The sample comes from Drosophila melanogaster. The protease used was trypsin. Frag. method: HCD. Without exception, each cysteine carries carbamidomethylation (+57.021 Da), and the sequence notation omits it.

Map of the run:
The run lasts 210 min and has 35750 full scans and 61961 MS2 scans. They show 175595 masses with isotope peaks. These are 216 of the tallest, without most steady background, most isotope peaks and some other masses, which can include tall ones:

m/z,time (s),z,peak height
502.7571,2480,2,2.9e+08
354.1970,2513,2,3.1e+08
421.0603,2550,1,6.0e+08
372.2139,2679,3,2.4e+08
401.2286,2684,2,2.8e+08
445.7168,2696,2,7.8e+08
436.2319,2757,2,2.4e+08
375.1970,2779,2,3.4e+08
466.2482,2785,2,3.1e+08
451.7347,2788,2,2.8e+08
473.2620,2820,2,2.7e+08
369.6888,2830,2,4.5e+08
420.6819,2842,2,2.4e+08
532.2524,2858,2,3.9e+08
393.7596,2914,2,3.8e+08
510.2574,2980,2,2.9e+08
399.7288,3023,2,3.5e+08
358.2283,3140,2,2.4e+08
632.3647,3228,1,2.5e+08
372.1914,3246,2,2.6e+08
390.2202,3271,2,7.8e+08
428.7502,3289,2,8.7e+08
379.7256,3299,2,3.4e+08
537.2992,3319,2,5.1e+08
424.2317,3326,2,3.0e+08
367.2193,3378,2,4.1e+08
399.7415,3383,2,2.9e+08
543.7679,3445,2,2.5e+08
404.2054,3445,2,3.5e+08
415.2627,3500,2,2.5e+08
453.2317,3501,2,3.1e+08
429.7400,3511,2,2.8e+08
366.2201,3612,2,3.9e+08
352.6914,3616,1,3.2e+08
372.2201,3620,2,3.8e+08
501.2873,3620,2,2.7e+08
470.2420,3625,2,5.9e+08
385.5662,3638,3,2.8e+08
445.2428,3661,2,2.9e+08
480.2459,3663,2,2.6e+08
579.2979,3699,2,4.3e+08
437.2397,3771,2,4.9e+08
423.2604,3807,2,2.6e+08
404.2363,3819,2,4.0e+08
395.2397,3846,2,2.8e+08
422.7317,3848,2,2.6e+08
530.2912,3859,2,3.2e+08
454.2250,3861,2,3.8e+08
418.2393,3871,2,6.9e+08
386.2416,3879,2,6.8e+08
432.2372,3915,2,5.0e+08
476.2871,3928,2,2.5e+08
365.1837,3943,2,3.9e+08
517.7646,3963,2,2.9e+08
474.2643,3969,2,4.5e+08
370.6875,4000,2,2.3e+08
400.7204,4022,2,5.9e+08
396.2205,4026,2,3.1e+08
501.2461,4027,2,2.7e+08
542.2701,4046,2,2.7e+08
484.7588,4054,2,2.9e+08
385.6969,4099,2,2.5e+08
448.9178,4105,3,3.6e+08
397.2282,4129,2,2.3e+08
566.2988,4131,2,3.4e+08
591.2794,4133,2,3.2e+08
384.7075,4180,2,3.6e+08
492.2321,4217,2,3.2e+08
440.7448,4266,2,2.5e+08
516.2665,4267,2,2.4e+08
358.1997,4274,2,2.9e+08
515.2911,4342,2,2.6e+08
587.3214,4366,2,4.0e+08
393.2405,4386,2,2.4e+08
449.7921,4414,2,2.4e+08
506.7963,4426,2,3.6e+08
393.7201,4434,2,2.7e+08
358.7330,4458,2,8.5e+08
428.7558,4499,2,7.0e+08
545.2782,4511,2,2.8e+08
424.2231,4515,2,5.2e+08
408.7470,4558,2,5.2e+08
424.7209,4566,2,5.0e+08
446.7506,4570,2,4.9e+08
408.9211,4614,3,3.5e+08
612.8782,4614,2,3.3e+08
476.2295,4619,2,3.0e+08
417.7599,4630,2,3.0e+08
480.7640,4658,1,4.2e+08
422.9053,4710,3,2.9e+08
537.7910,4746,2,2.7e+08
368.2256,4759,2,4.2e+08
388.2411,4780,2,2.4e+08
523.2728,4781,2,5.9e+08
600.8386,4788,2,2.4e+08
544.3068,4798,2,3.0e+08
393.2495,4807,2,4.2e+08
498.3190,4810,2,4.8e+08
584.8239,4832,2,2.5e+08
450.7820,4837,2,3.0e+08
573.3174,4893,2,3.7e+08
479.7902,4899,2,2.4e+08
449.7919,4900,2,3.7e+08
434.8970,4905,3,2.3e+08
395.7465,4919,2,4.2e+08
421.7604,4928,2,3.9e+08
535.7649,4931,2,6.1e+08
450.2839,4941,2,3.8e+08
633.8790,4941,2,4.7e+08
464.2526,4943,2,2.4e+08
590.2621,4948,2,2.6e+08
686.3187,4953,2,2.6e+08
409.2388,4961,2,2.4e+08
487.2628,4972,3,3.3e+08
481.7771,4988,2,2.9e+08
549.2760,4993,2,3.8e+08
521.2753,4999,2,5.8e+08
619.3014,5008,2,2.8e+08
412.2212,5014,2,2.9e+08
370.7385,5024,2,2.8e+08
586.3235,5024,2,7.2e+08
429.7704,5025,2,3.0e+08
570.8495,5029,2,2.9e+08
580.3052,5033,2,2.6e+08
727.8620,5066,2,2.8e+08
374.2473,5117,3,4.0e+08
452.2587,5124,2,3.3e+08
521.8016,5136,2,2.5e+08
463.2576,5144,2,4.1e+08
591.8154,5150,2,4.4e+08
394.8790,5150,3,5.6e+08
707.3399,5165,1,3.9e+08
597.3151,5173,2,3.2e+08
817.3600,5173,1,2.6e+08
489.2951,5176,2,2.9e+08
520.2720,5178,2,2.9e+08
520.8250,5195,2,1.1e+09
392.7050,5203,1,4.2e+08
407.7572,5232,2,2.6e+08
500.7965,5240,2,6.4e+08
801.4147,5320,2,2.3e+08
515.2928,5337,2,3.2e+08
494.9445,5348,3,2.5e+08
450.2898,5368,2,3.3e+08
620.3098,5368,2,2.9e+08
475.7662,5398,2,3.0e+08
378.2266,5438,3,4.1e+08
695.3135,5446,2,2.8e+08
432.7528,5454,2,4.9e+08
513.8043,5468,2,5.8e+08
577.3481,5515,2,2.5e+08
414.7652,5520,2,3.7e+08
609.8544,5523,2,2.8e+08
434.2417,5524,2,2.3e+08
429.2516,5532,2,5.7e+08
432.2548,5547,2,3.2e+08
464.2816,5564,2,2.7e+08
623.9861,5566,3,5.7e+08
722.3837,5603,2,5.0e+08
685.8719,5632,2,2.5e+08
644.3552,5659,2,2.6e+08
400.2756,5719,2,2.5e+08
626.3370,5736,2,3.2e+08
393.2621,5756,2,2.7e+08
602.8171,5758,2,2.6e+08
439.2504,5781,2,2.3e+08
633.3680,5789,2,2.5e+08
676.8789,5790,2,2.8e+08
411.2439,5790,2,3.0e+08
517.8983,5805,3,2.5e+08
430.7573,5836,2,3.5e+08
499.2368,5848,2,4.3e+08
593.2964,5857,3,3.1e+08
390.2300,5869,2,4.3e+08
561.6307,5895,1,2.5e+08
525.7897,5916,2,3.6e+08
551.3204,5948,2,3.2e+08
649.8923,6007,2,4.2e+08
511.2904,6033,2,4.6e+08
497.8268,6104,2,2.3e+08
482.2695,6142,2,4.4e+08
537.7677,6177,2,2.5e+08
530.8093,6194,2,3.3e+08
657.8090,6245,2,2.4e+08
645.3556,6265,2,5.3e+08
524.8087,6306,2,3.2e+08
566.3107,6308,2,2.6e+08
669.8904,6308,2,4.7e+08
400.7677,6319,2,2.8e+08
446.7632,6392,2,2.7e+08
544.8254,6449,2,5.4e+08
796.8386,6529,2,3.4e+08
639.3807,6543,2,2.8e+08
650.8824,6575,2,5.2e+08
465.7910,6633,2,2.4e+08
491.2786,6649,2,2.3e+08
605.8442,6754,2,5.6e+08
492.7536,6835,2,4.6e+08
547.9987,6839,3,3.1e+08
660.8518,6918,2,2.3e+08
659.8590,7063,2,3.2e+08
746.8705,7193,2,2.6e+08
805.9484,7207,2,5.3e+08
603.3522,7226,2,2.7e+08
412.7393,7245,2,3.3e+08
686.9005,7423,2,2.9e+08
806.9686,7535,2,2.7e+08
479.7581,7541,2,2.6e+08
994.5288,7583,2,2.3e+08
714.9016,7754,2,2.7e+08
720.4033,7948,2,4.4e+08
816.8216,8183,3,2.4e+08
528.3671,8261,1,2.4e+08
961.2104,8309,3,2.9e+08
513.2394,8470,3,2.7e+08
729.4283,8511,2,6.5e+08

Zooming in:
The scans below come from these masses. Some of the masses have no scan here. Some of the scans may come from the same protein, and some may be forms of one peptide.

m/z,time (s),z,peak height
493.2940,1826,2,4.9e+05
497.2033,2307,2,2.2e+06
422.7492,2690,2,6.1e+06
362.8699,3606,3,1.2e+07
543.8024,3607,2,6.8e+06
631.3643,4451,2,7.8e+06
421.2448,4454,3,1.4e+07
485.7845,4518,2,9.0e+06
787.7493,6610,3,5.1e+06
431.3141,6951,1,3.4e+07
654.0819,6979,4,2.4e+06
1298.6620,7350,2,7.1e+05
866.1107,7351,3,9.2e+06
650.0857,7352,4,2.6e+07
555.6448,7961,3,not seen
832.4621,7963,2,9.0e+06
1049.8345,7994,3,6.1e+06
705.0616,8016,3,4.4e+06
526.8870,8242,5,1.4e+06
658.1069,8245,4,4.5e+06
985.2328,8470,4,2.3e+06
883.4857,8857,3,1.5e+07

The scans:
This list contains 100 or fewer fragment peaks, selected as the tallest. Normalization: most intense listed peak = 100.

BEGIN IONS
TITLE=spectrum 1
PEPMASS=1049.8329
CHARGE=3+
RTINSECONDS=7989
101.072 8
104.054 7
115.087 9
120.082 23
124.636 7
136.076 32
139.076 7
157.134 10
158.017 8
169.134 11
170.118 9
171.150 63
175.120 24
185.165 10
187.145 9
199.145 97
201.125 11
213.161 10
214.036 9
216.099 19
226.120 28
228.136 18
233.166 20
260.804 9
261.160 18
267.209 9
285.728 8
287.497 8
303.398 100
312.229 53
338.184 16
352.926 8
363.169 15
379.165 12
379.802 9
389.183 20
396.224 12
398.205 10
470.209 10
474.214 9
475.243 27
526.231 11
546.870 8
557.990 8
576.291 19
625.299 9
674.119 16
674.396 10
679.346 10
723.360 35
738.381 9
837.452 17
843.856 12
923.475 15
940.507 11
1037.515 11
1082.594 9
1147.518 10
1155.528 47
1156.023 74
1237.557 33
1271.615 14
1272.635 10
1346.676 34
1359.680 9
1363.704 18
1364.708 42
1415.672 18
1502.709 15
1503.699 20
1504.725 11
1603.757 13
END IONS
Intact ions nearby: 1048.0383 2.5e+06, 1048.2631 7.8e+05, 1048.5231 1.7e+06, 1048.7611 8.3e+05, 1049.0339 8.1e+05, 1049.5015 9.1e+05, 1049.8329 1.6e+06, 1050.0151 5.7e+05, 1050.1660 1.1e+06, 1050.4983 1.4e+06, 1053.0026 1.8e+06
What each peak is: 175.120 is y1 +R, 338.184 is y2 +Y, 475.243 is y3 +H, 576.291 is y4 +T, 723.360 is y5 +F, 923.475 is y7 +SI, 1037.515 is y8 +N, 1271.615 is y10 +SF, 1415.672 is y12 +GS, 1502.709 is y13 +S, 1603.757 is y14 +T, 1155.528 is y20++, 199.145 is b2 +VV, 312.229 is b3 +L, 674.396 is b6 +FSQ, 837.452 is b7 +Y, 171.150 is a2, 363.169 is internal FSQ, 379.165 is internal SQY, 389.183 is internal QYP, 526.231 is internal FSQY, 101.072 is Imm-Q, 120.082 is Imm-F, 136.076 is Imm-Y, 1156.023 is y20++ M+1
Peptide: VVLFSQYPQYSCATSGSSFNSIFTHYR picked at isotope +1
Reliability: 0.95
Could also be: VVLFSQYPQ(deam)YSCATSGSSFNSIFTHYR (0.05)
Either deamidation, or the instrument picked a heavier isotope.
From: Ferrochelatase, mitochondrial (FeCh, Q9V9S8)

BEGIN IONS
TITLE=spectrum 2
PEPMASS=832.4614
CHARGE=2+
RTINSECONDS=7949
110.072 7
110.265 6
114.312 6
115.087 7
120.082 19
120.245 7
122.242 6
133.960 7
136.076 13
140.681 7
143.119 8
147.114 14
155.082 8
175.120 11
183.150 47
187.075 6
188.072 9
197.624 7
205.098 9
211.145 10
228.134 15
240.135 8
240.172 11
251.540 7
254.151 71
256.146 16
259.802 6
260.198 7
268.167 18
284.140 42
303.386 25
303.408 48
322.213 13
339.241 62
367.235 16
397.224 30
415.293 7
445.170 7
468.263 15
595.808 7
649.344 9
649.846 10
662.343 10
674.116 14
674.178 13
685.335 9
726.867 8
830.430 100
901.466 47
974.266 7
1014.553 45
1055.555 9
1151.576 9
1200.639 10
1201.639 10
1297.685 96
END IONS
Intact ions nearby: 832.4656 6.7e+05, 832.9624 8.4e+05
What each peak is: 147.114 is y1 +K, 260.198 is y2 +I, 662.343 is y6, 830.430 is y8 +PA, 901.466 is y9 +A, 1014.553 is y10 +L, 1200.639 is y11 +W, 1297.685 is y12 +P, 649.344 is y12++, 254.151 is b3 +VGP, 367.235 is b4 +L, 339.241 is a4, 155.082 is internal GP, 183.150 is internal PL-CO, 211.145 is internal PL, 240.135 is internal APA, 256.146 is internal PW-CO, 268.167 is internal GPL, 284.140 is internal PW, 397.224 is internal LPW, 468.263 is internal PWLA, 649.846 is y12++ M+1, 1201.639 is y11 M+1
Peptide: VGPLPWLAPATDDAIK
Reliability: 0.99
Could also be: none found
From: Ferrochelatase, mitochondrial (FeCh, Q9V9S8)

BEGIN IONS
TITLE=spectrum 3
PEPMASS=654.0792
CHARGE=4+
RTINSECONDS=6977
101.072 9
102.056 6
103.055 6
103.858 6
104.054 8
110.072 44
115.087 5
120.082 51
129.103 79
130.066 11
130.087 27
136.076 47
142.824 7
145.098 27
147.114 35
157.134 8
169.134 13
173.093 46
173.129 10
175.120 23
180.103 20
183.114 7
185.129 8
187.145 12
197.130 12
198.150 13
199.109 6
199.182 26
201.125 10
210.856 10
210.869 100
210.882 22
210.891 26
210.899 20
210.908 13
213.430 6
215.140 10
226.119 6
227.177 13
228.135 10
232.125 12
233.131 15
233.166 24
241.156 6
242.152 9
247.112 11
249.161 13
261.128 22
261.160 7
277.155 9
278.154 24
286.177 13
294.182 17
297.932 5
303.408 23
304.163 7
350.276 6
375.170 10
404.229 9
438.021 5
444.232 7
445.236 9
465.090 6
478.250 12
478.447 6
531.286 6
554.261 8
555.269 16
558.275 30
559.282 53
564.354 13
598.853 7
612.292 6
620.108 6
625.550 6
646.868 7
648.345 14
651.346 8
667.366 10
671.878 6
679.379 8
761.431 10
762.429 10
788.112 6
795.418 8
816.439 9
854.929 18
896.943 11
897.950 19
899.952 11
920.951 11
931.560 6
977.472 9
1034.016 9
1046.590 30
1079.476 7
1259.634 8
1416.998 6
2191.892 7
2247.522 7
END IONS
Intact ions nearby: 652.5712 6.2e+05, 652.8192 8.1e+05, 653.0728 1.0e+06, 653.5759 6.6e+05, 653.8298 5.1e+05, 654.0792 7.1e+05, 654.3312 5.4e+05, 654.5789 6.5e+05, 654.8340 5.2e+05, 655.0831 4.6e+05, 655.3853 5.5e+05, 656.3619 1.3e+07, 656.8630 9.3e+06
What each peak is: 175.120 is y1 +R, 564.354 is y4 +YLL, 679.379 is y5 +D, 816.439 is y6 +H, 1259.634 is y10, 854.929 is y15++, 977.472 is y17++ +NM, 1034.016 is y18++ +L, 173.093 is b2 +TA, 286.177 is b3 +I, 145.098 is a2, 101.072 is Imm-Q, 104.054 is Imm-M, 110.072 is Imm-H, 136.076 is Imm-Y
Peptide: TAILM(ox)LNMGGPTHTDQVHDYLLR picked at isotope +1
Reliability: 0.75
Could also be: TAILM(ox)LN(deam)MGGPTHTDQVHDYLLR (0.10)
Either deamidation, or the instrument picked a heavier isotope.
From: Ferrochelatase, mitochondrial (FeCh, Q9V9S8)

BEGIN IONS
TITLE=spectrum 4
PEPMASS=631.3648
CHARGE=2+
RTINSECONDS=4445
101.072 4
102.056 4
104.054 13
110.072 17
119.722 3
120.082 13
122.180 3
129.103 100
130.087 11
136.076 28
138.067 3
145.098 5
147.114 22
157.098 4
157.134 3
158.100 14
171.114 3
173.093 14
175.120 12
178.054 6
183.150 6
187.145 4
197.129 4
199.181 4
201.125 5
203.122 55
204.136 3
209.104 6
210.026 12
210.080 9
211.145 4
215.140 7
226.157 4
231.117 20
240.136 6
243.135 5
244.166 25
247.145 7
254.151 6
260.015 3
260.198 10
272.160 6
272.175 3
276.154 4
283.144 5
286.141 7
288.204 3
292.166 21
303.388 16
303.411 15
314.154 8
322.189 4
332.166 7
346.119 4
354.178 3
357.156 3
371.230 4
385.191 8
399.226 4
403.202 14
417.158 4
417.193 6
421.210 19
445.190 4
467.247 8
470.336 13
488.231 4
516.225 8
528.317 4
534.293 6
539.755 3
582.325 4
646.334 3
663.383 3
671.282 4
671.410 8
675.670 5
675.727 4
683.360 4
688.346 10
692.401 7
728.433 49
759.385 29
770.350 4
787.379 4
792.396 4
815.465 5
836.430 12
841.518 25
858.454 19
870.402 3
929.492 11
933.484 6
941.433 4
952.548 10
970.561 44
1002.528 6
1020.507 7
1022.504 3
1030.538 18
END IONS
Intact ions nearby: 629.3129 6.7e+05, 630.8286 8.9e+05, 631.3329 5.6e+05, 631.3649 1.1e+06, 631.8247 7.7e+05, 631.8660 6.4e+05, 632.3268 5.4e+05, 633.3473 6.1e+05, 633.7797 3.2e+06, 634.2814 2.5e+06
What each peak is: 147.114 is y1 +K, 260.198 is y2 +L, 470.336 is y4 +PI, 671.410 is y7 +GGS, 728.433 is y8 +G, 841.518 is y9 +I, 970.561 is y10 +E, 292.166 is b2 +YK, 421.210 is b3 +E, 534.293 is b4 +I, 792.396 is b8, 1002.528 is b10 +PI, 129.103 is y1-H2O, 130.087 is y1-NH3, 952.548 is y10-H2O, 403.202 is b3-H2O, 371.230 is internal KEI, 102.056 is Imm-E, 136.076 is Imm-Y
Peptide: YKEIGGGSPILK
Reliability: 0.99
Could also be: none found
From: Ferrochelatase, mitochondrial (FeCh, Q9V9S8)

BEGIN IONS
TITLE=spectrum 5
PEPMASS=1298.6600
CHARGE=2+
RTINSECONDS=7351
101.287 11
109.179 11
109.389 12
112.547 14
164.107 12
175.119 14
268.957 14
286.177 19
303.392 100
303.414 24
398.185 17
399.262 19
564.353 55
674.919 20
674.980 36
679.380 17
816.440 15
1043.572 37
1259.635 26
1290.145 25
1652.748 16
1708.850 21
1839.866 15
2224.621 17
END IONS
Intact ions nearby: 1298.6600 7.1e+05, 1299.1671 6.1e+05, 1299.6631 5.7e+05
What each peak is: 175.119 is y1 +R, 564.353 is y4 +YLL, 679.380 is y5 +D, 816.440 is y6 +H, 1043.572 is y8 +QV, 1259.635 is y10 +TD, 1708.850 is y15, 286.177 is b3 +TAI, 399.262 is b4 +L, 1290.145 is parent-NH3++
Peptide: TAILMLNMGGPTHTDQVHDYLLR
Reliability: 0.90
Could also be: none found
From: Ferrochelatase, mitochondrial (FeCh, Q9V9S8)

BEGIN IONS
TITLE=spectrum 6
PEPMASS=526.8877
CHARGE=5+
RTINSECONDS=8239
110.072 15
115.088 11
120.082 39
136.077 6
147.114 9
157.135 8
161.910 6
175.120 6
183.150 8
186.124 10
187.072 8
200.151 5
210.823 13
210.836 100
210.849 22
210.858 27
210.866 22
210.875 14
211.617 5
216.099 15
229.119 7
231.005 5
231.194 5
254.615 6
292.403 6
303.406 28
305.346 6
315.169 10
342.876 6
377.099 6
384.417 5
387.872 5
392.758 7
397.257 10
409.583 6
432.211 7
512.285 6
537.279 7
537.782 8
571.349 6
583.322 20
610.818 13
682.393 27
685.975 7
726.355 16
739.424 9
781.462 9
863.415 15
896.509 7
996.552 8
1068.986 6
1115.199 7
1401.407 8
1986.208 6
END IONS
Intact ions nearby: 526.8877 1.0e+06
What each peak is: 147.114 is y1 +K, 397.257 is y3 +HL, 512.285 is y4 +D, 583.322 is y5 +A, 682.393 is y6 +V, 781.462 is y7 +V, 996.552 is y9 +TN, 726.355 is b7, 863.415 is b8 +H, 432.211 is b8++, 537.279 is b10++ +PL, 610.818 is b11++ +F, 200.151 is a2, 315.169 is internal TNV, 110.072 is Imm-H, 120.082 is Imm-F, 537.782 is b10++ M+1
Peptide: RAATPNDHPLFIDALTNVVADHLK picked at isotope +2
Reliability: 0.90
Could also be: none found
From: Ferrochelatase, mitochondrial (FeCh, Q9V9S8)

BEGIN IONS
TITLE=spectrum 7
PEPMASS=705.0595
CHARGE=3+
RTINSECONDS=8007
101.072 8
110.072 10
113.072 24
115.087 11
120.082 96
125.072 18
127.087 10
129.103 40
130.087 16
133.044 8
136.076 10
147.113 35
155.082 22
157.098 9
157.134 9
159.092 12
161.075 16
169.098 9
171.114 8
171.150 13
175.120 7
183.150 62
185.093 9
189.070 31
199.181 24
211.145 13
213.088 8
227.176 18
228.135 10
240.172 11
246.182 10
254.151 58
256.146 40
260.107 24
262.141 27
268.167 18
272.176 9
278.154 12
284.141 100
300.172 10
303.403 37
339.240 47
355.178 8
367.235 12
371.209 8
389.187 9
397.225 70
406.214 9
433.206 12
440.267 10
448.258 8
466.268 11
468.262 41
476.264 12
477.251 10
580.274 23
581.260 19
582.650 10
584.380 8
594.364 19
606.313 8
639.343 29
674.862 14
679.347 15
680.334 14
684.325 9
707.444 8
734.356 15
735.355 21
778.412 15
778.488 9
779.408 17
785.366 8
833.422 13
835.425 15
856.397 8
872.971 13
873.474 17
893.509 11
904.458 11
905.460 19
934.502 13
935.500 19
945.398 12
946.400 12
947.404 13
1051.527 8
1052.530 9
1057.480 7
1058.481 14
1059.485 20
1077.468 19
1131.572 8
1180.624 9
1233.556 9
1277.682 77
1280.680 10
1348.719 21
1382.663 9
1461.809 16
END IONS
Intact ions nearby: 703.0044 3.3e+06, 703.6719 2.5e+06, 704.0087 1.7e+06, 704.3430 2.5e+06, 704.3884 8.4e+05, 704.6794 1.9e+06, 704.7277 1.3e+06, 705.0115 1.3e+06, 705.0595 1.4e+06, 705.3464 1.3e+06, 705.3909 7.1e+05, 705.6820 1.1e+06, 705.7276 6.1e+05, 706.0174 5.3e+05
What each peak is: 147.113 is y1 +K, 246.182 is y2 +V, 466.268 is y4 +GY, 594.364 is y5 +K, 707.444 is y6 +I, 778.488 is y7 +A, 893.509 is y8 +D, 1180.624 is y11 +ATD, 1277.682 is y12 +P, 639.343 is y12++, 1348.719 is y13 +A, 674.862 is y13++, 1461.809 is y14 +L, 872.971 is y16++ +PW, 157.098 is b2 +VG, 254.151 is b3 +P, 367.235 is b4 +L, 130.087 is y1-NH3, 448.258 is y4-H2O, 129.103 is a2, 339.240 is a4, 268.167 is internal GPL, 371.209 is internal WLA, 397.225 is internal LPW, 468.262 is internal PWLA, 136.076 is Imm-Y, 159.092 is Imm-W, 873.474 is y16++ M+1
Peptide: VGPLPWLAPATDDAIKGYVK picked at isotope +2
Reliability: 0.99
Could also be: none found
From: Ferrochelatase, mitochondrial (FeCh, Q9V9S8)

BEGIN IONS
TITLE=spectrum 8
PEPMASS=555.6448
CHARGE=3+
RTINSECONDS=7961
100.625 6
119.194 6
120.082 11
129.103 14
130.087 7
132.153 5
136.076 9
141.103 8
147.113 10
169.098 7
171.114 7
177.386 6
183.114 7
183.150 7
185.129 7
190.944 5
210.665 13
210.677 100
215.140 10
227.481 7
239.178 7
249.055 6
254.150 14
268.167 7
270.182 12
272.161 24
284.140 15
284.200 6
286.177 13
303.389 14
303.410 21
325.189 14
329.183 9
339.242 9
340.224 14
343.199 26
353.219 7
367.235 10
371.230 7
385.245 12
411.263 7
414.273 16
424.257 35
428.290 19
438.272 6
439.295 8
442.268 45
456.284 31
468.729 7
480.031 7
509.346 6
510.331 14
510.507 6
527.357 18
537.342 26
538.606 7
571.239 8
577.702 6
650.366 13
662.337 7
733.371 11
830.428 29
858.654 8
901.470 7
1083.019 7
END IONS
What each peak is: 147.113 is y1 +K, 662.337 is y6, 733.371 is y7 +A, 830.428 is y8 +P, 901.470 is y9 +A, 254.150 is b3 +VGP, 367.235 is b4 +L, 650.366 is b6 +PW, 130.087 is y1-NH3, 129.103 is a2, 339.242 is a4
Peptide: VGPLPWLAPATDDAIK picked at isotope +1
Reliability: 0.90
Could also be: none found
From: Ferrochelatase, mitochondrial (FeCh, Q9V9S8)

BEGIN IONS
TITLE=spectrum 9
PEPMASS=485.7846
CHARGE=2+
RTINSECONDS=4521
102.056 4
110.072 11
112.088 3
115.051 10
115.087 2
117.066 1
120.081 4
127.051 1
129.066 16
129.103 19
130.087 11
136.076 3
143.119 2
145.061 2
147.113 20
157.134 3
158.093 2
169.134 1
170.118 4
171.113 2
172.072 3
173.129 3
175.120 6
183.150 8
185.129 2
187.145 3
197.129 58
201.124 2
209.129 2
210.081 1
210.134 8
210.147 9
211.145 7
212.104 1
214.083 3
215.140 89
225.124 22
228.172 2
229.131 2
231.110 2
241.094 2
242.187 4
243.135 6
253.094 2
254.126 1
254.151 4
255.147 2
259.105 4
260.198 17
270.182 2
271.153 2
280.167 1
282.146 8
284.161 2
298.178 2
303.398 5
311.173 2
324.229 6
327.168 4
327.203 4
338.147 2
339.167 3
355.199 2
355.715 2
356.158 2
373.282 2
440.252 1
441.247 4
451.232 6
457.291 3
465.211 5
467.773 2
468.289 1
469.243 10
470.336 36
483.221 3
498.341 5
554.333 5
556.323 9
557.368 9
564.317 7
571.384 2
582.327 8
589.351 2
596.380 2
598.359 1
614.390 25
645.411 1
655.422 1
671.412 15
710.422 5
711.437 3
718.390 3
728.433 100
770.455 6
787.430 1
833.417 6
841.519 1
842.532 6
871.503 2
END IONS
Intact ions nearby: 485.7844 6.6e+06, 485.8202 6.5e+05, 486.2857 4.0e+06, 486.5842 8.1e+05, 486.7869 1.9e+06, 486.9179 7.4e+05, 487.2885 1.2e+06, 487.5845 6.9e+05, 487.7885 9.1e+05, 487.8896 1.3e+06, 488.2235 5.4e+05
Relative to scan 4, the neutral mass is about 291.16 Da lighter. The peaks in common include that scan's y1, y2, y4, y7, y8 and y9. Moved by the same mass: scan 4's b4 to 243.135 (b2 here).
What each peak is: 147.113 is y1 +K, 260.198 is y2 +L, 373.282 is y3 +I, 470.336 is y4 +P, 557.368 is y5 +S, 614.390 is y6 +G, 671.412 is y7 +G, 728.433 is y8 +G, 841.519 is y9 +I, 243.135 is b2 +EI, 129.103 is y1-H2O, 130.087 is y1-NH3, 242.187 is y2-H2O, 270.182 is y5-H2O++, 596.380 is y6-H2O, 327.203 is y7-H2O++, 710.422 is y8-H2O, 355.715 is y8-H2O++, 225.124 is b2-H2O, 282.146 is b3-H2O, 339.167 is b4-H2O, 483.221 is b6-H2O, 102.056 is a1, 215.140 is a2, 115.051 is internal GG, 117.066 is internal GS-CO, 127.051 is internal GS-H2O, 143.119 is internal IG-CO, 145.061 is internal GS, 171.113 is internal IG, 172.072 is internal GGG, 183.150 is internal PI-CO, 211.145 is internal PI, 259.105 is internal GGGS, 280.167 is internal SPI-H2O, 298.178 is internal SPI, 324.229 is internal PIL, 355.199 is internal GSPI
Peptide: EIGGGSPILK
Reliability: 0.99
Could also be: none found
From: Ferrochelatase, mitochondrial (FeCh, Q9V9S8)

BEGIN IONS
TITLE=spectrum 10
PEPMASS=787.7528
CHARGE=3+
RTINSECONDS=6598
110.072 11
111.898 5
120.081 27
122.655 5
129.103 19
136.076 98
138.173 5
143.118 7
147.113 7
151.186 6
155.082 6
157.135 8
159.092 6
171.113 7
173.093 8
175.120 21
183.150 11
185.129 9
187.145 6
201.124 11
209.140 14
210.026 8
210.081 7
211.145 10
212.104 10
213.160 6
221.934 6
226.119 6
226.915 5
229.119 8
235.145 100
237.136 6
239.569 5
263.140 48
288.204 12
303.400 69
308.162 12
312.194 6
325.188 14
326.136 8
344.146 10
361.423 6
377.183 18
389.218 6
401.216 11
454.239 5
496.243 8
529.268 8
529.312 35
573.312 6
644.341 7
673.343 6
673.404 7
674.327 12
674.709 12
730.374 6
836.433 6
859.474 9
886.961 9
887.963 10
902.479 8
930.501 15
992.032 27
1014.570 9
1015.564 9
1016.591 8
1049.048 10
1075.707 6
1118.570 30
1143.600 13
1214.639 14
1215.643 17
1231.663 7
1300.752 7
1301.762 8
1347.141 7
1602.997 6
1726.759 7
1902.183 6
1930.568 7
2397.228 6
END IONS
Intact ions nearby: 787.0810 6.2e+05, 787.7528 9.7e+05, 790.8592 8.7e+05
What each peak is: 175.120 is y1 +R, 401.216 is y3 +PE, 529.312 is y4 +K, 644.341 is y5 +D, 1014.570 is y8 +IEK, 1143.600 is y9 +E, 1214.639 is y10 +A, 836.433 is y14++, 886.961 is y15++ +T, 992.032 is y17++ +PL, 1049.048 is y18++ +N, 263.140 is b2 +YV, 377.183 is b3 +N, 235.145 is a2, 312.194 is internal PLT, 325.188 is internal NPL, 136.076 is Imm-Y, 1015.564 is y8 M+1, 1215.643 is y10 M+1
Peptide: YVNPLTENTLAEIEKDKPER picked at isotope +2
Reliability: 0.99
Could also be: none found
From: Ferrochelatase, mitochondrial (FeCh, Q9V9S8)

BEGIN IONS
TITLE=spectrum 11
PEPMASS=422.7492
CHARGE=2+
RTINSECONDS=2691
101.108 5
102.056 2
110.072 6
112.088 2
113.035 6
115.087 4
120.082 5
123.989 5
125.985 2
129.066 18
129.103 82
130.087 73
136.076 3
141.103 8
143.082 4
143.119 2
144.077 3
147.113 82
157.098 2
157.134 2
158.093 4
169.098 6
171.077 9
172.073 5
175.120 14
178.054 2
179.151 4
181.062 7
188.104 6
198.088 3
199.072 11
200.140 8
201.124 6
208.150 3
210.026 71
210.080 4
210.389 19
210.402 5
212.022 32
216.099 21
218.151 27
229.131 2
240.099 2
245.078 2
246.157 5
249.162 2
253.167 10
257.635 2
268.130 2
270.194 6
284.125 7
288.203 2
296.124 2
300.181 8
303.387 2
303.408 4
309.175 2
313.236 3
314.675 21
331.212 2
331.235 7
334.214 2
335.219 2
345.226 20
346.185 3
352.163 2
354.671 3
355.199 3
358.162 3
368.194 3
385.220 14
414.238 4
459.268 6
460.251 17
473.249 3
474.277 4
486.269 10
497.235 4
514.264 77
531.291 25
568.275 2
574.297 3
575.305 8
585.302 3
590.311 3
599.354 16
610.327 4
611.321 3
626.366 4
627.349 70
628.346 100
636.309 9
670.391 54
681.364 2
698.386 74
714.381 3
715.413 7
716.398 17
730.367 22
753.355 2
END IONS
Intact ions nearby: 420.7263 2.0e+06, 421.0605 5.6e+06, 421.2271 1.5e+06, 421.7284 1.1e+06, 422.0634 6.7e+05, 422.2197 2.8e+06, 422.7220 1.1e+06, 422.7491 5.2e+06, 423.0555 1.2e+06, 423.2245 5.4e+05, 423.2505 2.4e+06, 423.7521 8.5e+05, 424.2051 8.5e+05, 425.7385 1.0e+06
What each peak is: 147.113 is y1 +K, 218.151 is y2 +A, 331.235 is y3 +L, 575.305 is y5 +DE, 270.194 is b2 +IR, 385.220 is b3 +D, 514.264 is b4 +E, 257.635 is b4++, 627.349 is b5 +L, 698.386 is b6 +A, 129.103 is y1-H2O, 130.087 is y1-NH3, 200.140 is y2-H2O, 201.124 is y2-NH3, 714.381 is y6-NH3, 253.167 is b2-NH3, 368.194 is b3-NH3, 497.235 is b4-NH3, 610.327 is b5-NH3, 681.364 is b6-NH3, 486.269 is a4, 599.354 is a5, 670.391 is a6, 414.238 is parent-NH3++, 358.162 is internal DEL, 101.108 is Imm-K, 102.056 is Imm-E, 112.088 is Imm-R-NH3
Peptide: IRDELAK
Reliability: 0.90
Could also be: none found
From: Ferrochelatase, mitochondrial (FeCh, Q9V9S8)
Looks chimeric with: TNPADVAR (2+), giving 175.120 is y1, 216.099 is b2, 246.157 is y2, 345.226 is y3, 460.251 is y4, 531.291 is y5, 628.346 is y6

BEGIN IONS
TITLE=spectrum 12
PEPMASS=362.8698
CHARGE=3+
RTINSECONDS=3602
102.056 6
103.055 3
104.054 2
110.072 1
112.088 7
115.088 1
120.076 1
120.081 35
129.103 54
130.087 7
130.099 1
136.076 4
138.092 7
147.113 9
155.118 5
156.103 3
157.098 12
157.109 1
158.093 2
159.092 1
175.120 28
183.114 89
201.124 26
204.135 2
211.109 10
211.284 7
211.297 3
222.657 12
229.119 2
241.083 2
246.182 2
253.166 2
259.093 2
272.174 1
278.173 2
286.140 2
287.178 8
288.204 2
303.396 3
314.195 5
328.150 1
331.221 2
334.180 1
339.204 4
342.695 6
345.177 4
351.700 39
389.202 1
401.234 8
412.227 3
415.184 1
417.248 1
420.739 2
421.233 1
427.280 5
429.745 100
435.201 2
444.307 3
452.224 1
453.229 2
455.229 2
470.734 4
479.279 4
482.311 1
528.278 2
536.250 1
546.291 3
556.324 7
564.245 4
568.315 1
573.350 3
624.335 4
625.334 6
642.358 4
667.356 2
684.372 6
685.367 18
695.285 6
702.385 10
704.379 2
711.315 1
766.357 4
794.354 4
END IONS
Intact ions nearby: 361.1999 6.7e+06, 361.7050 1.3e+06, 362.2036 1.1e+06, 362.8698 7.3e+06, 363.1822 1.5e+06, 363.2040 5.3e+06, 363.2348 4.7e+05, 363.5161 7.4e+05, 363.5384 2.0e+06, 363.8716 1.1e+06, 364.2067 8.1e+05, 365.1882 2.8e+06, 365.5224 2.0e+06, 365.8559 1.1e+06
What each peak is: 175.120 is y1 +R, 331.221 is y2 +R, 444.307 is y3 +I, 222.657 is y3++, 573.350 is y4 +E, 287.178 is y4++, 351.700 is y5++ +E, 401.234 is y6++ +V, 429.745 is y7++ +G, 479.279 is y8++ +V, 229.119 is b2 +EV, 286.140 is b3 +G, 157.109 is y1-H2O, 158.093 is y1-NH3, 314.195 is y2-NH3, 427.280 is y3-NH3, 556.324 is y4-NH3, 278.173 is y4-H2O++, 685.367 is y5-NH3, 342.695 is y5-H2O++, 420.739 is y7-H2O++, 421.233 is y7-NH3++, 211.109 is b2-H2O, 102.056 is a1, 201.124 is a2, 129.103 is internal VG-CO, 157.098 is internal VG, 241.083 is internal EE-H2O, 259.093 is internal EE, 415.184 is internal GVEE, 528.278 is internal EEIR, 112.088 is Imm-R-NH3
Peptide: EVGVEEIRR
Reliability: 0.99
Could also be: none found
From: Ferrochelatase, mitochondrial (FeCh, Q9V9S8)

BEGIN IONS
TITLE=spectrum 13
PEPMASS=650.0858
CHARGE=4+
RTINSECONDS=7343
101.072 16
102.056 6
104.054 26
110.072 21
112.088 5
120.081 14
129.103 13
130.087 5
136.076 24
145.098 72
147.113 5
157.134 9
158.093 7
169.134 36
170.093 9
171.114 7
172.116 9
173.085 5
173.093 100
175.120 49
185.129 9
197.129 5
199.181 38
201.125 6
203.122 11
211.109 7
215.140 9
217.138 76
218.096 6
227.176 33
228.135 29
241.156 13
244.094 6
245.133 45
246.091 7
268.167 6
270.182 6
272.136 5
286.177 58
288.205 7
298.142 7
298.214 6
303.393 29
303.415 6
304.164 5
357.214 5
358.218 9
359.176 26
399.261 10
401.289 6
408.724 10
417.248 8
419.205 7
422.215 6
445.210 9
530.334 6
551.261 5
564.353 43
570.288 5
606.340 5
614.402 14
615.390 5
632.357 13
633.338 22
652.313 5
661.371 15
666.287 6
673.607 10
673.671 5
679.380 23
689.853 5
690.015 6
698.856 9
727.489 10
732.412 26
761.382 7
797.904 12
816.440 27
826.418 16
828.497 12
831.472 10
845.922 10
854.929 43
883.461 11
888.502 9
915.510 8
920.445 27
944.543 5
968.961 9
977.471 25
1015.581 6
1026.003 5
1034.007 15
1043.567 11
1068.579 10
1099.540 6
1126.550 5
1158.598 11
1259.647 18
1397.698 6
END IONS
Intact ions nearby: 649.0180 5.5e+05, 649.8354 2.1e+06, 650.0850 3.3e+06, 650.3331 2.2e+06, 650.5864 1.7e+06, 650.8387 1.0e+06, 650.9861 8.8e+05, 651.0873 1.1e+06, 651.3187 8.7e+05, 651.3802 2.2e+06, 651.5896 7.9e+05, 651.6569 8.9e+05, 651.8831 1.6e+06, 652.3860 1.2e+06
What each peak is: 175.120 is y1 +R, 288.205 is y2 +L, 401.289 is y3 +L, 564.353 is y4 +Y, 679.380 is y5 +D, 816.440 is y6 +H, 408.724 is y6++, 915.510 is y7 +V, 1043.567 is y8 +Q, 1158.598 is y9 +D, 1259.647 is y10 +T, 698.856 is y11++ +H, 797.904 is y13++ +PT, 826.418 is y14++ +G, 854.929 is y15++ +G, 570.288 is y15+++, 920.445 is y16++ +M, 977.471 is y17++ +N, 1034.007 is y18++ +L, 1099.540 is y19++ +M, 173.093 is b2 +TA, 286.177 is b3 +I, 399.261 is b4 +L, 158.093 is y1-NH3, 661.371 is y5-H2O, 689.853 is y11-H2O++, 845.922 is y15-H2O++, 968.961 is y17-NH3++, 268.167 is b3-H2O, 145.098 is a2, 157.134 is internal AI-CO, 185.129 is internal AI, 199.181 is internal IL-CO, 217.138 is internal LM-CO, 218.096 is internal NM-CO, 227.176 is internal IL, 228.135 is internal LN, 244.094 is internal DQ, 245.133 is internal LM, 246.091 is internal NM, 298.214 is internal AIL, 358.218 is internal ILM, 359.176 is internal MLN, 101.072 is Imm-Q, 104.054 is Imm-M, 110.072 is Imm-H, 112.088 is Imm-R-NH3, 136.076 is Imm-Y
Peptide: TAILMLNMGGPTHTDQVHDYLLR picked at isotope +1
Reliability: 0.99
Could also be: none found
From: Ferrochelatase, mitochondrial (FeCh, Q9V9S8)

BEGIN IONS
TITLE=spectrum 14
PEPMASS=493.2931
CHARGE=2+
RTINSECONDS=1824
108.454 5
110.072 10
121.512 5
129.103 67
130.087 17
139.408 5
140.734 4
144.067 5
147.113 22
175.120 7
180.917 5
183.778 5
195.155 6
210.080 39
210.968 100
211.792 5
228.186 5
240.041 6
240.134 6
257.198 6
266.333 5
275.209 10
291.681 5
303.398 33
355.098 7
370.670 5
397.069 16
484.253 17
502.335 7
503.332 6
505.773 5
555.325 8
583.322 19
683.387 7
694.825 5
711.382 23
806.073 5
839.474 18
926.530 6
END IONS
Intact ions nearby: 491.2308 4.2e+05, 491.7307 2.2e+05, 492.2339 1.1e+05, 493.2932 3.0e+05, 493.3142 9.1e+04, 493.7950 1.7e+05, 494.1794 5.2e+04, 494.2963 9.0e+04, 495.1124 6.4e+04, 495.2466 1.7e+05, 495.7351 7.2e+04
What each peak is: 147.113 is y1 +K, 275.209 is y2 +K, 502.335 is y4 +VQ, 484.253 is b4, 583.322 is b5 +V, 711.382 is b6 +Q, 839.474 is b7 +K, 129.103 is y1-H2O, 130.087 is y1-NH3, 257.198 is y2-H2O, 555.325 is a5, 683.387 is a6
Peptide: RTPEVQKK
Reliability: 0.80
Could also be: other (0.20)
From: Ferrochelatase, mitochondrial (FeCh, Q9V9S8), if the peptide is right

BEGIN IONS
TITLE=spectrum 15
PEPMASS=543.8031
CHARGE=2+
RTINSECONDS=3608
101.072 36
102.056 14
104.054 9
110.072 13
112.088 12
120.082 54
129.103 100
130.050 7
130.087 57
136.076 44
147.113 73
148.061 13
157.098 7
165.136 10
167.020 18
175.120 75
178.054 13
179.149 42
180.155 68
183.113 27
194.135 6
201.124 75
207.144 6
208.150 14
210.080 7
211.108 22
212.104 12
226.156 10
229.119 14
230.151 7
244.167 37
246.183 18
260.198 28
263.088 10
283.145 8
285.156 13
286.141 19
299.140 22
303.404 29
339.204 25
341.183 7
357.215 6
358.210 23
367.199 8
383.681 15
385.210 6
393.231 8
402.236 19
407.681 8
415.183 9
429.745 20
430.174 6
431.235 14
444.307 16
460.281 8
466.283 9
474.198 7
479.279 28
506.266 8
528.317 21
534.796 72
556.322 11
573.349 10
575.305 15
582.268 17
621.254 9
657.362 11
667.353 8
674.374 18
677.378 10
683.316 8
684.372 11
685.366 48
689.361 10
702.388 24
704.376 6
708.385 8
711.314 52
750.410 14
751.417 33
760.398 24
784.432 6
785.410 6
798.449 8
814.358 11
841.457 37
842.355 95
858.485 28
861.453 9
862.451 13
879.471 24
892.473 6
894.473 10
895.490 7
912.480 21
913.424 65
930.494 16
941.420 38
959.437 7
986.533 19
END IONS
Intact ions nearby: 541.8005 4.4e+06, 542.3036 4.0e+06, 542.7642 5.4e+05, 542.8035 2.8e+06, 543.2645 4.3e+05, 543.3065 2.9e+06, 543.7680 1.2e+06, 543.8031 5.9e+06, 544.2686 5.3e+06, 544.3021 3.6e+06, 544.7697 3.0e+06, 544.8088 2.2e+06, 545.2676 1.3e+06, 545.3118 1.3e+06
Same neutral mass as scan 12, in a different charge state and at about the same time. Recurring here: that scan's b2, b3, y1, y3, y4, y7++ and y8++.
What each peak is: 175.120 is y1 +R, 444.307 is y3 +IR, 573.349 is y4 +E, 702.388 is y5 +E, 858.485 is y7 +GV, 429.745 is y7++, 479.279 is y8++ +V, 229.119 is b2 +EV, 286.141 is b3 +G, 385.210 is b4 +V, 912.480 is b8, 556.322 is y4-NH3, 685.366 is y5-NH3, 784.432 is y6-NH3, 841.457 is y7-NH3, 211.108 is b2-H2O, 367.199 is b4-H2O, 894.473 is b8-H2O, 102.056 is a1, 201.124 is a2, 357.215 is a4, 534.796 is parent-H2O++, 415.183 is internal GVEE, 112.088 is Imm-R-NH3
Peptide: EVGVEEIRR
Reliability: 0.99
Could also be: none found
From: Ferrochelatase, mitochondrial (FeCh, Q9V9S8)

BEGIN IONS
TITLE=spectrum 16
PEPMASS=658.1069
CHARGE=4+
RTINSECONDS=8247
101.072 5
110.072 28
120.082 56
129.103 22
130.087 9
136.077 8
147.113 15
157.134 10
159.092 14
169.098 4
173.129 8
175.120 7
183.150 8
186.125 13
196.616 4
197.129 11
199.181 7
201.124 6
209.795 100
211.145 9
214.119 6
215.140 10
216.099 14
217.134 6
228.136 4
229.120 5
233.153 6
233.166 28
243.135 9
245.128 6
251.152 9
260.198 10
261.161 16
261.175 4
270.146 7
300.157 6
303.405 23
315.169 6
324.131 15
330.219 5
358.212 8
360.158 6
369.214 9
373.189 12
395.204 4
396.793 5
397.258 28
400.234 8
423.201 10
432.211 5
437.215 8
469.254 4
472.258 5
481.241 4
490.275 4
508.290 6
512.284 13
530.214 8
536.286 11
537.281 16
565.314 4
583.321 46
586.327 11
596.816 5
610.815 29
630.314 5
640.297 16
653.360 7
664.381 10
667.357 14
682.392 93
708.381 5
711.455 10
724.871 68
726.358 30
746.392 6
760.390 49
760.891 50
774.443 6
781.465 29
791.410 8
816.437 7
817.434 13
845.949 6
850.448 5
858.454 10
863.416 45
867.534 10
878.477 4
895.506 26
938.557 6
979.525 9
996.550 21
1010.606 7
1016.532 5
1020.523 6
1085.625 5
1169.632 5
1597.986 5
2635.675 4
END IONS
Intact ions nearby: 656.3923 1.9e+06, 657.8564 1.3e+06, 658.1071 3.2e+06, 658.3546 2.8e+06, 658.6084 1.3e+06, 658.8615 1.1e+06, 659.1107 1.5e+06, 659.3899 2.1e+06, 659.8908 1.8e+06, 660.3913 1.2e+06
What each peak is: 147.113 is y1 +K, 260.198 is y2 +L, 397.258 is y3 +H, 512.284 is y4 +D, 583.321 is y5 +A, 682.392 is y6 +V, 228.136 is y6+++, 781.465 is y7 +V, 261.161 is y7+++, 895.506 is y8 +N, 996.550 is y9 +T, 400.234 is b4, 726.358 is b7 +PND, 863.416 is b8 +H, 432.211 is b8++, 537.281 is b10++ +PL, 610.815 is b11++ +F, 667.357 is b12++ +I, 724.871 is b13++ +D, 760.390 is b14++ +A, 129.103 is y1-H2O, 130.087 is y1-NH3, 565.314 is y5-H2O, 664.381 is y6-H2O, 878.477 is y8-NH3, 979.525 is y9-NH3, 858.454 is b16-H2O++, 653.360 is parent-H2O++++, 183.150 is internal PL-CO, 186.125 is internal NV-CO, 197.129 is internal LT-H2O, 201.124 is internal ID-CO, 211.145 is internal PL, 214.119 is internal NV, 215.140 is internal LT, 216.099 is internal TN, 229.120 is internal ID, 251.152 is internal HL, 270.146 is internal ATP, 300.157 is internal IDA, 315.169 is internal TNV, 324.131 is internal ADH, 358.212 is internal PLF, 423.201 is internal VADH, 437.215 is internal ADHL, 586.327 is internal PLFID, 110.072 is Imm-H, 120.082 is Imm-F, 760.891 is b14++ M+1
Peptide: RAATPNDHPLFIDALTNVVADHLK picked at isotope +1
Reliability: 0.99
Could also be: none found
From: Ferrochelatase, mitochondrial (FeCh, Q9V9S8)

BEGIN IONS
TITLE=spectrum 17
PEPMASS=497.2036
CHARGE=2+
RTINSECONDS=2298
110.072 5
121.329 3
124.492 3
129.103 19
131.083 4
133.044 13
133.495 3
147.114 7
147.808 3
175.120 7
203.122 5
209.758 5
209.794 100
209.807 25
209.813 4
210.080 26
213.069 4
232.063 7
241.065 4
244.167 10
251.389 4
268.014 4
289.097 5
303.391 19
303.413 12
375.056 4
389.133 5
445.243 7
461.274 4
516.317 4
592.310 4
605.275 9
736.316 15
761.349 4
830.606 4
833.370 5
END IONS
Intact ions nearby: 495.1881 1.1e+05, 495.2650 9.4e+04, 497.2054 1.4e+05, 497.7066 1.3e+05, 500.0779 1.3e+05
What each peak is: 147.114 is y1 +K, 244.167 is y2 +P, 445.243 is y4 +SN, 605.275 is y5 +C, 736.316 is y6 +M, 833.370 is y7 +P, 389.133 is b3 +CPM, 129.103 is y1-H2O, 133.044 is a1
Peptide: CPMCSNPK
Reliability: 0.99
Could also be: none found
From: Ferrochelatase, mitochondrial (FeCh, Q9V9S8)

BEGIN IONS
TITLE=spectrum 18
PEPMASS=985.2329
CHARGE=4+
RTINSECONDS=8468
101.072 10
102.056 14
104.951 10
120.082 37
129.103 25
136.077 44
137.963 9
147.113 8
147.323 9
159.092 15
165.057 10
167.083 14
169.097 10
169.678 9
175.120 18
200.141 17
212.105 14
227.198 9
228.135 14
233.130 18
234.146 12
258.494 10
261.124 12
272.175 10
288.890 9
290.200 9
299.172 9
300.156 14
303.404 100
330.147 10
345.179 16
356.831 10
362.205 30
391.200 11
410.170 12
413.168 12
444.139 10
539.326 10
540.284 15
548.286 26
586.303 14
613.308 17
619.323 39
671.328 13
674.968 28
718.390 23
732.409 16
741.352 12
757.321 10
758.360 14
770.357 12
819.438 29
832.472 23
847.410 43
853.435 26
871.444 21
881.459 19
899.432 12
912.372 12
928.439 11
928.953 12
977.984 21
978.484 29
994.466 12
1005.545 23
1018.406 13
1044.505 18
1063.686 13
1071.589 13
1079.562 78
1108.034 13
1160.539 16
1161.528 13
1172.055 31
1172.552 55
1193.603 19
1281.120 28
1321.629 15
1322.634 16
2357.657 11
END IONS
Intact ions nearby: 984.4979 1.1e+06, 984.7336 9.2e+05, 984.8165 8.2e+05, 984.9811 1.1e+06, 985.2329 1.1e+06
What each peak is: 147.113 is y1 +K, 234.146 is y2 +S, 362.205 is y3 +Q, 548.286 is y4 +W, 619.323 is y5 +A, 732.409 is y6 +L, 819.438 is y7 +S, 1079.562 is y9 +PY, 540.284 is y9++, 1193.603 is y10 +N, 613.308 is b6, 847.410 is b8 +AY, 1160.539 is b11 +PSE, 928.439 is b18++, 977.984 is b19++ +V, 1172.055 is b22++ +MQE, 129.103 is y1-H2O, 345.179 is y3-NH3, 1322.634 is y24-H2O++, 299.172 is internal LGQ, 300.156 is internal EIG, 101.072 is Imm-Q, 102.056 is Imm-E, 136.077 is Imm-Y, 159.092 is Imm-W, 978.484 is b19++ M+1, 1172.552 is b22++ M+1
Peptide: AVNRGDAYPSEIGASVHMVMQELGQTNPYSLAWQSK picked at isotope +3
Reliability: 0.40
Could also be: AVNRGDAYPSEIGASVHMVMQ(deam)ELGQTNPYSLAWQSK picked at isotope +2 (0.40); AVNRGDAYPSEIGASVHMVMQELGQ(deam)TNPYSLAWQSK picked at isotope +2 (0.10)
Either deamidation, or the instrument picked a heavier isotope.
From: Ferrochelatase, mitochondrial (FeCh, Q9V9S8)

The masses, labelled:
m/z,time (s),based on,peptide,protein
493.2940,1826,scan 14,RTPEVQKK (uncertain),"FeCh, if the peptide is right"
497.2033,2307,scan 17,CPMCSNPK,FeCh
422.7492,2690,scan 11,IRDELAK,FeCh
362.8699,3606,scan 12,EVGVEEIRR,FeCh
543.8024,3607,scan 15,EVGVEEIRR,FeCh
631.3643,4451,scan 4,YKEIGGGSPILK,FeCh
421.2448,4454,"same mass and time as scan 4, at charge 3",YKEIGGGSPILK,FeCh
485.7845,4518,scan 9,EIGGGSPILK,FeCh
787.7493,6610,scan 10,YVNPLTENTLAEIEKDKPER picked at isotope +2,FeCh
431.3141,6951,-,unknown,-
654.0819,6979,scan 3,TAILM(ox)LNMGGPTHTDQVHDYLLR picked at isotope +1 (uncertain),FeCh
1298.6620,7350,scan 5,TAILMLNMGGPTHTDQVHDYLLR,FeCh
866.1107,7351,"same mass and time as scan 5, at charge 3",TAILMLNMGGPTHTDQVHDYLLR,FeCh
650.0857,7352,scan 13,TAILMLNMGGPTHTDQVHDYLLR picked at isotope +1,FeCh
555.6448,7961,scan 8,VGPLPWLAPATDDAIK picked at isotope +1,FeCh
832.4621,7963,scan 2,VGPLPWLAPATDDAIK,FeCh
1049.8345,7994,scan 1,VVLFSQYPQYSCATSGSSFNSIFTHYR picked at isotope +1,FeCh
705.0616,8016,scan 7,VGPLPWLAPATDDAIKGYVK picked at isotope +2,FeCh
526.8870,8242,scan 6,RAATPNDHPLFIDALTNVVADHLK picked at isotope +2,FeCh
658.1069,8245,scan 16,RAATPNDHPLFIDALTNVVADHLK picked at isotope +1,FeCh
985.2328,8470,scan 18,AVNRGDAYPSEIGASVHMVMQELGQTNPYSLAWQSK picked at isotope +3 (uncertain),FeCh
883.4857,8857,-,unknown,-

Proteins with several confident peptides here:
- Scans 1, 2, 3, 4, 5, 6, 7, 8, 9, 10, 11, 12, 13, 15, 16, 17 and 18: 12 peptides of Ferrochelatase, mitochondrial (FeCh, Q9V9S8). These scans cover residues 29-51, 83-94, 125-171, 201-207, 229-284, 319-350 and 363-370 of its 384 residues. Scan 14 may belong here too.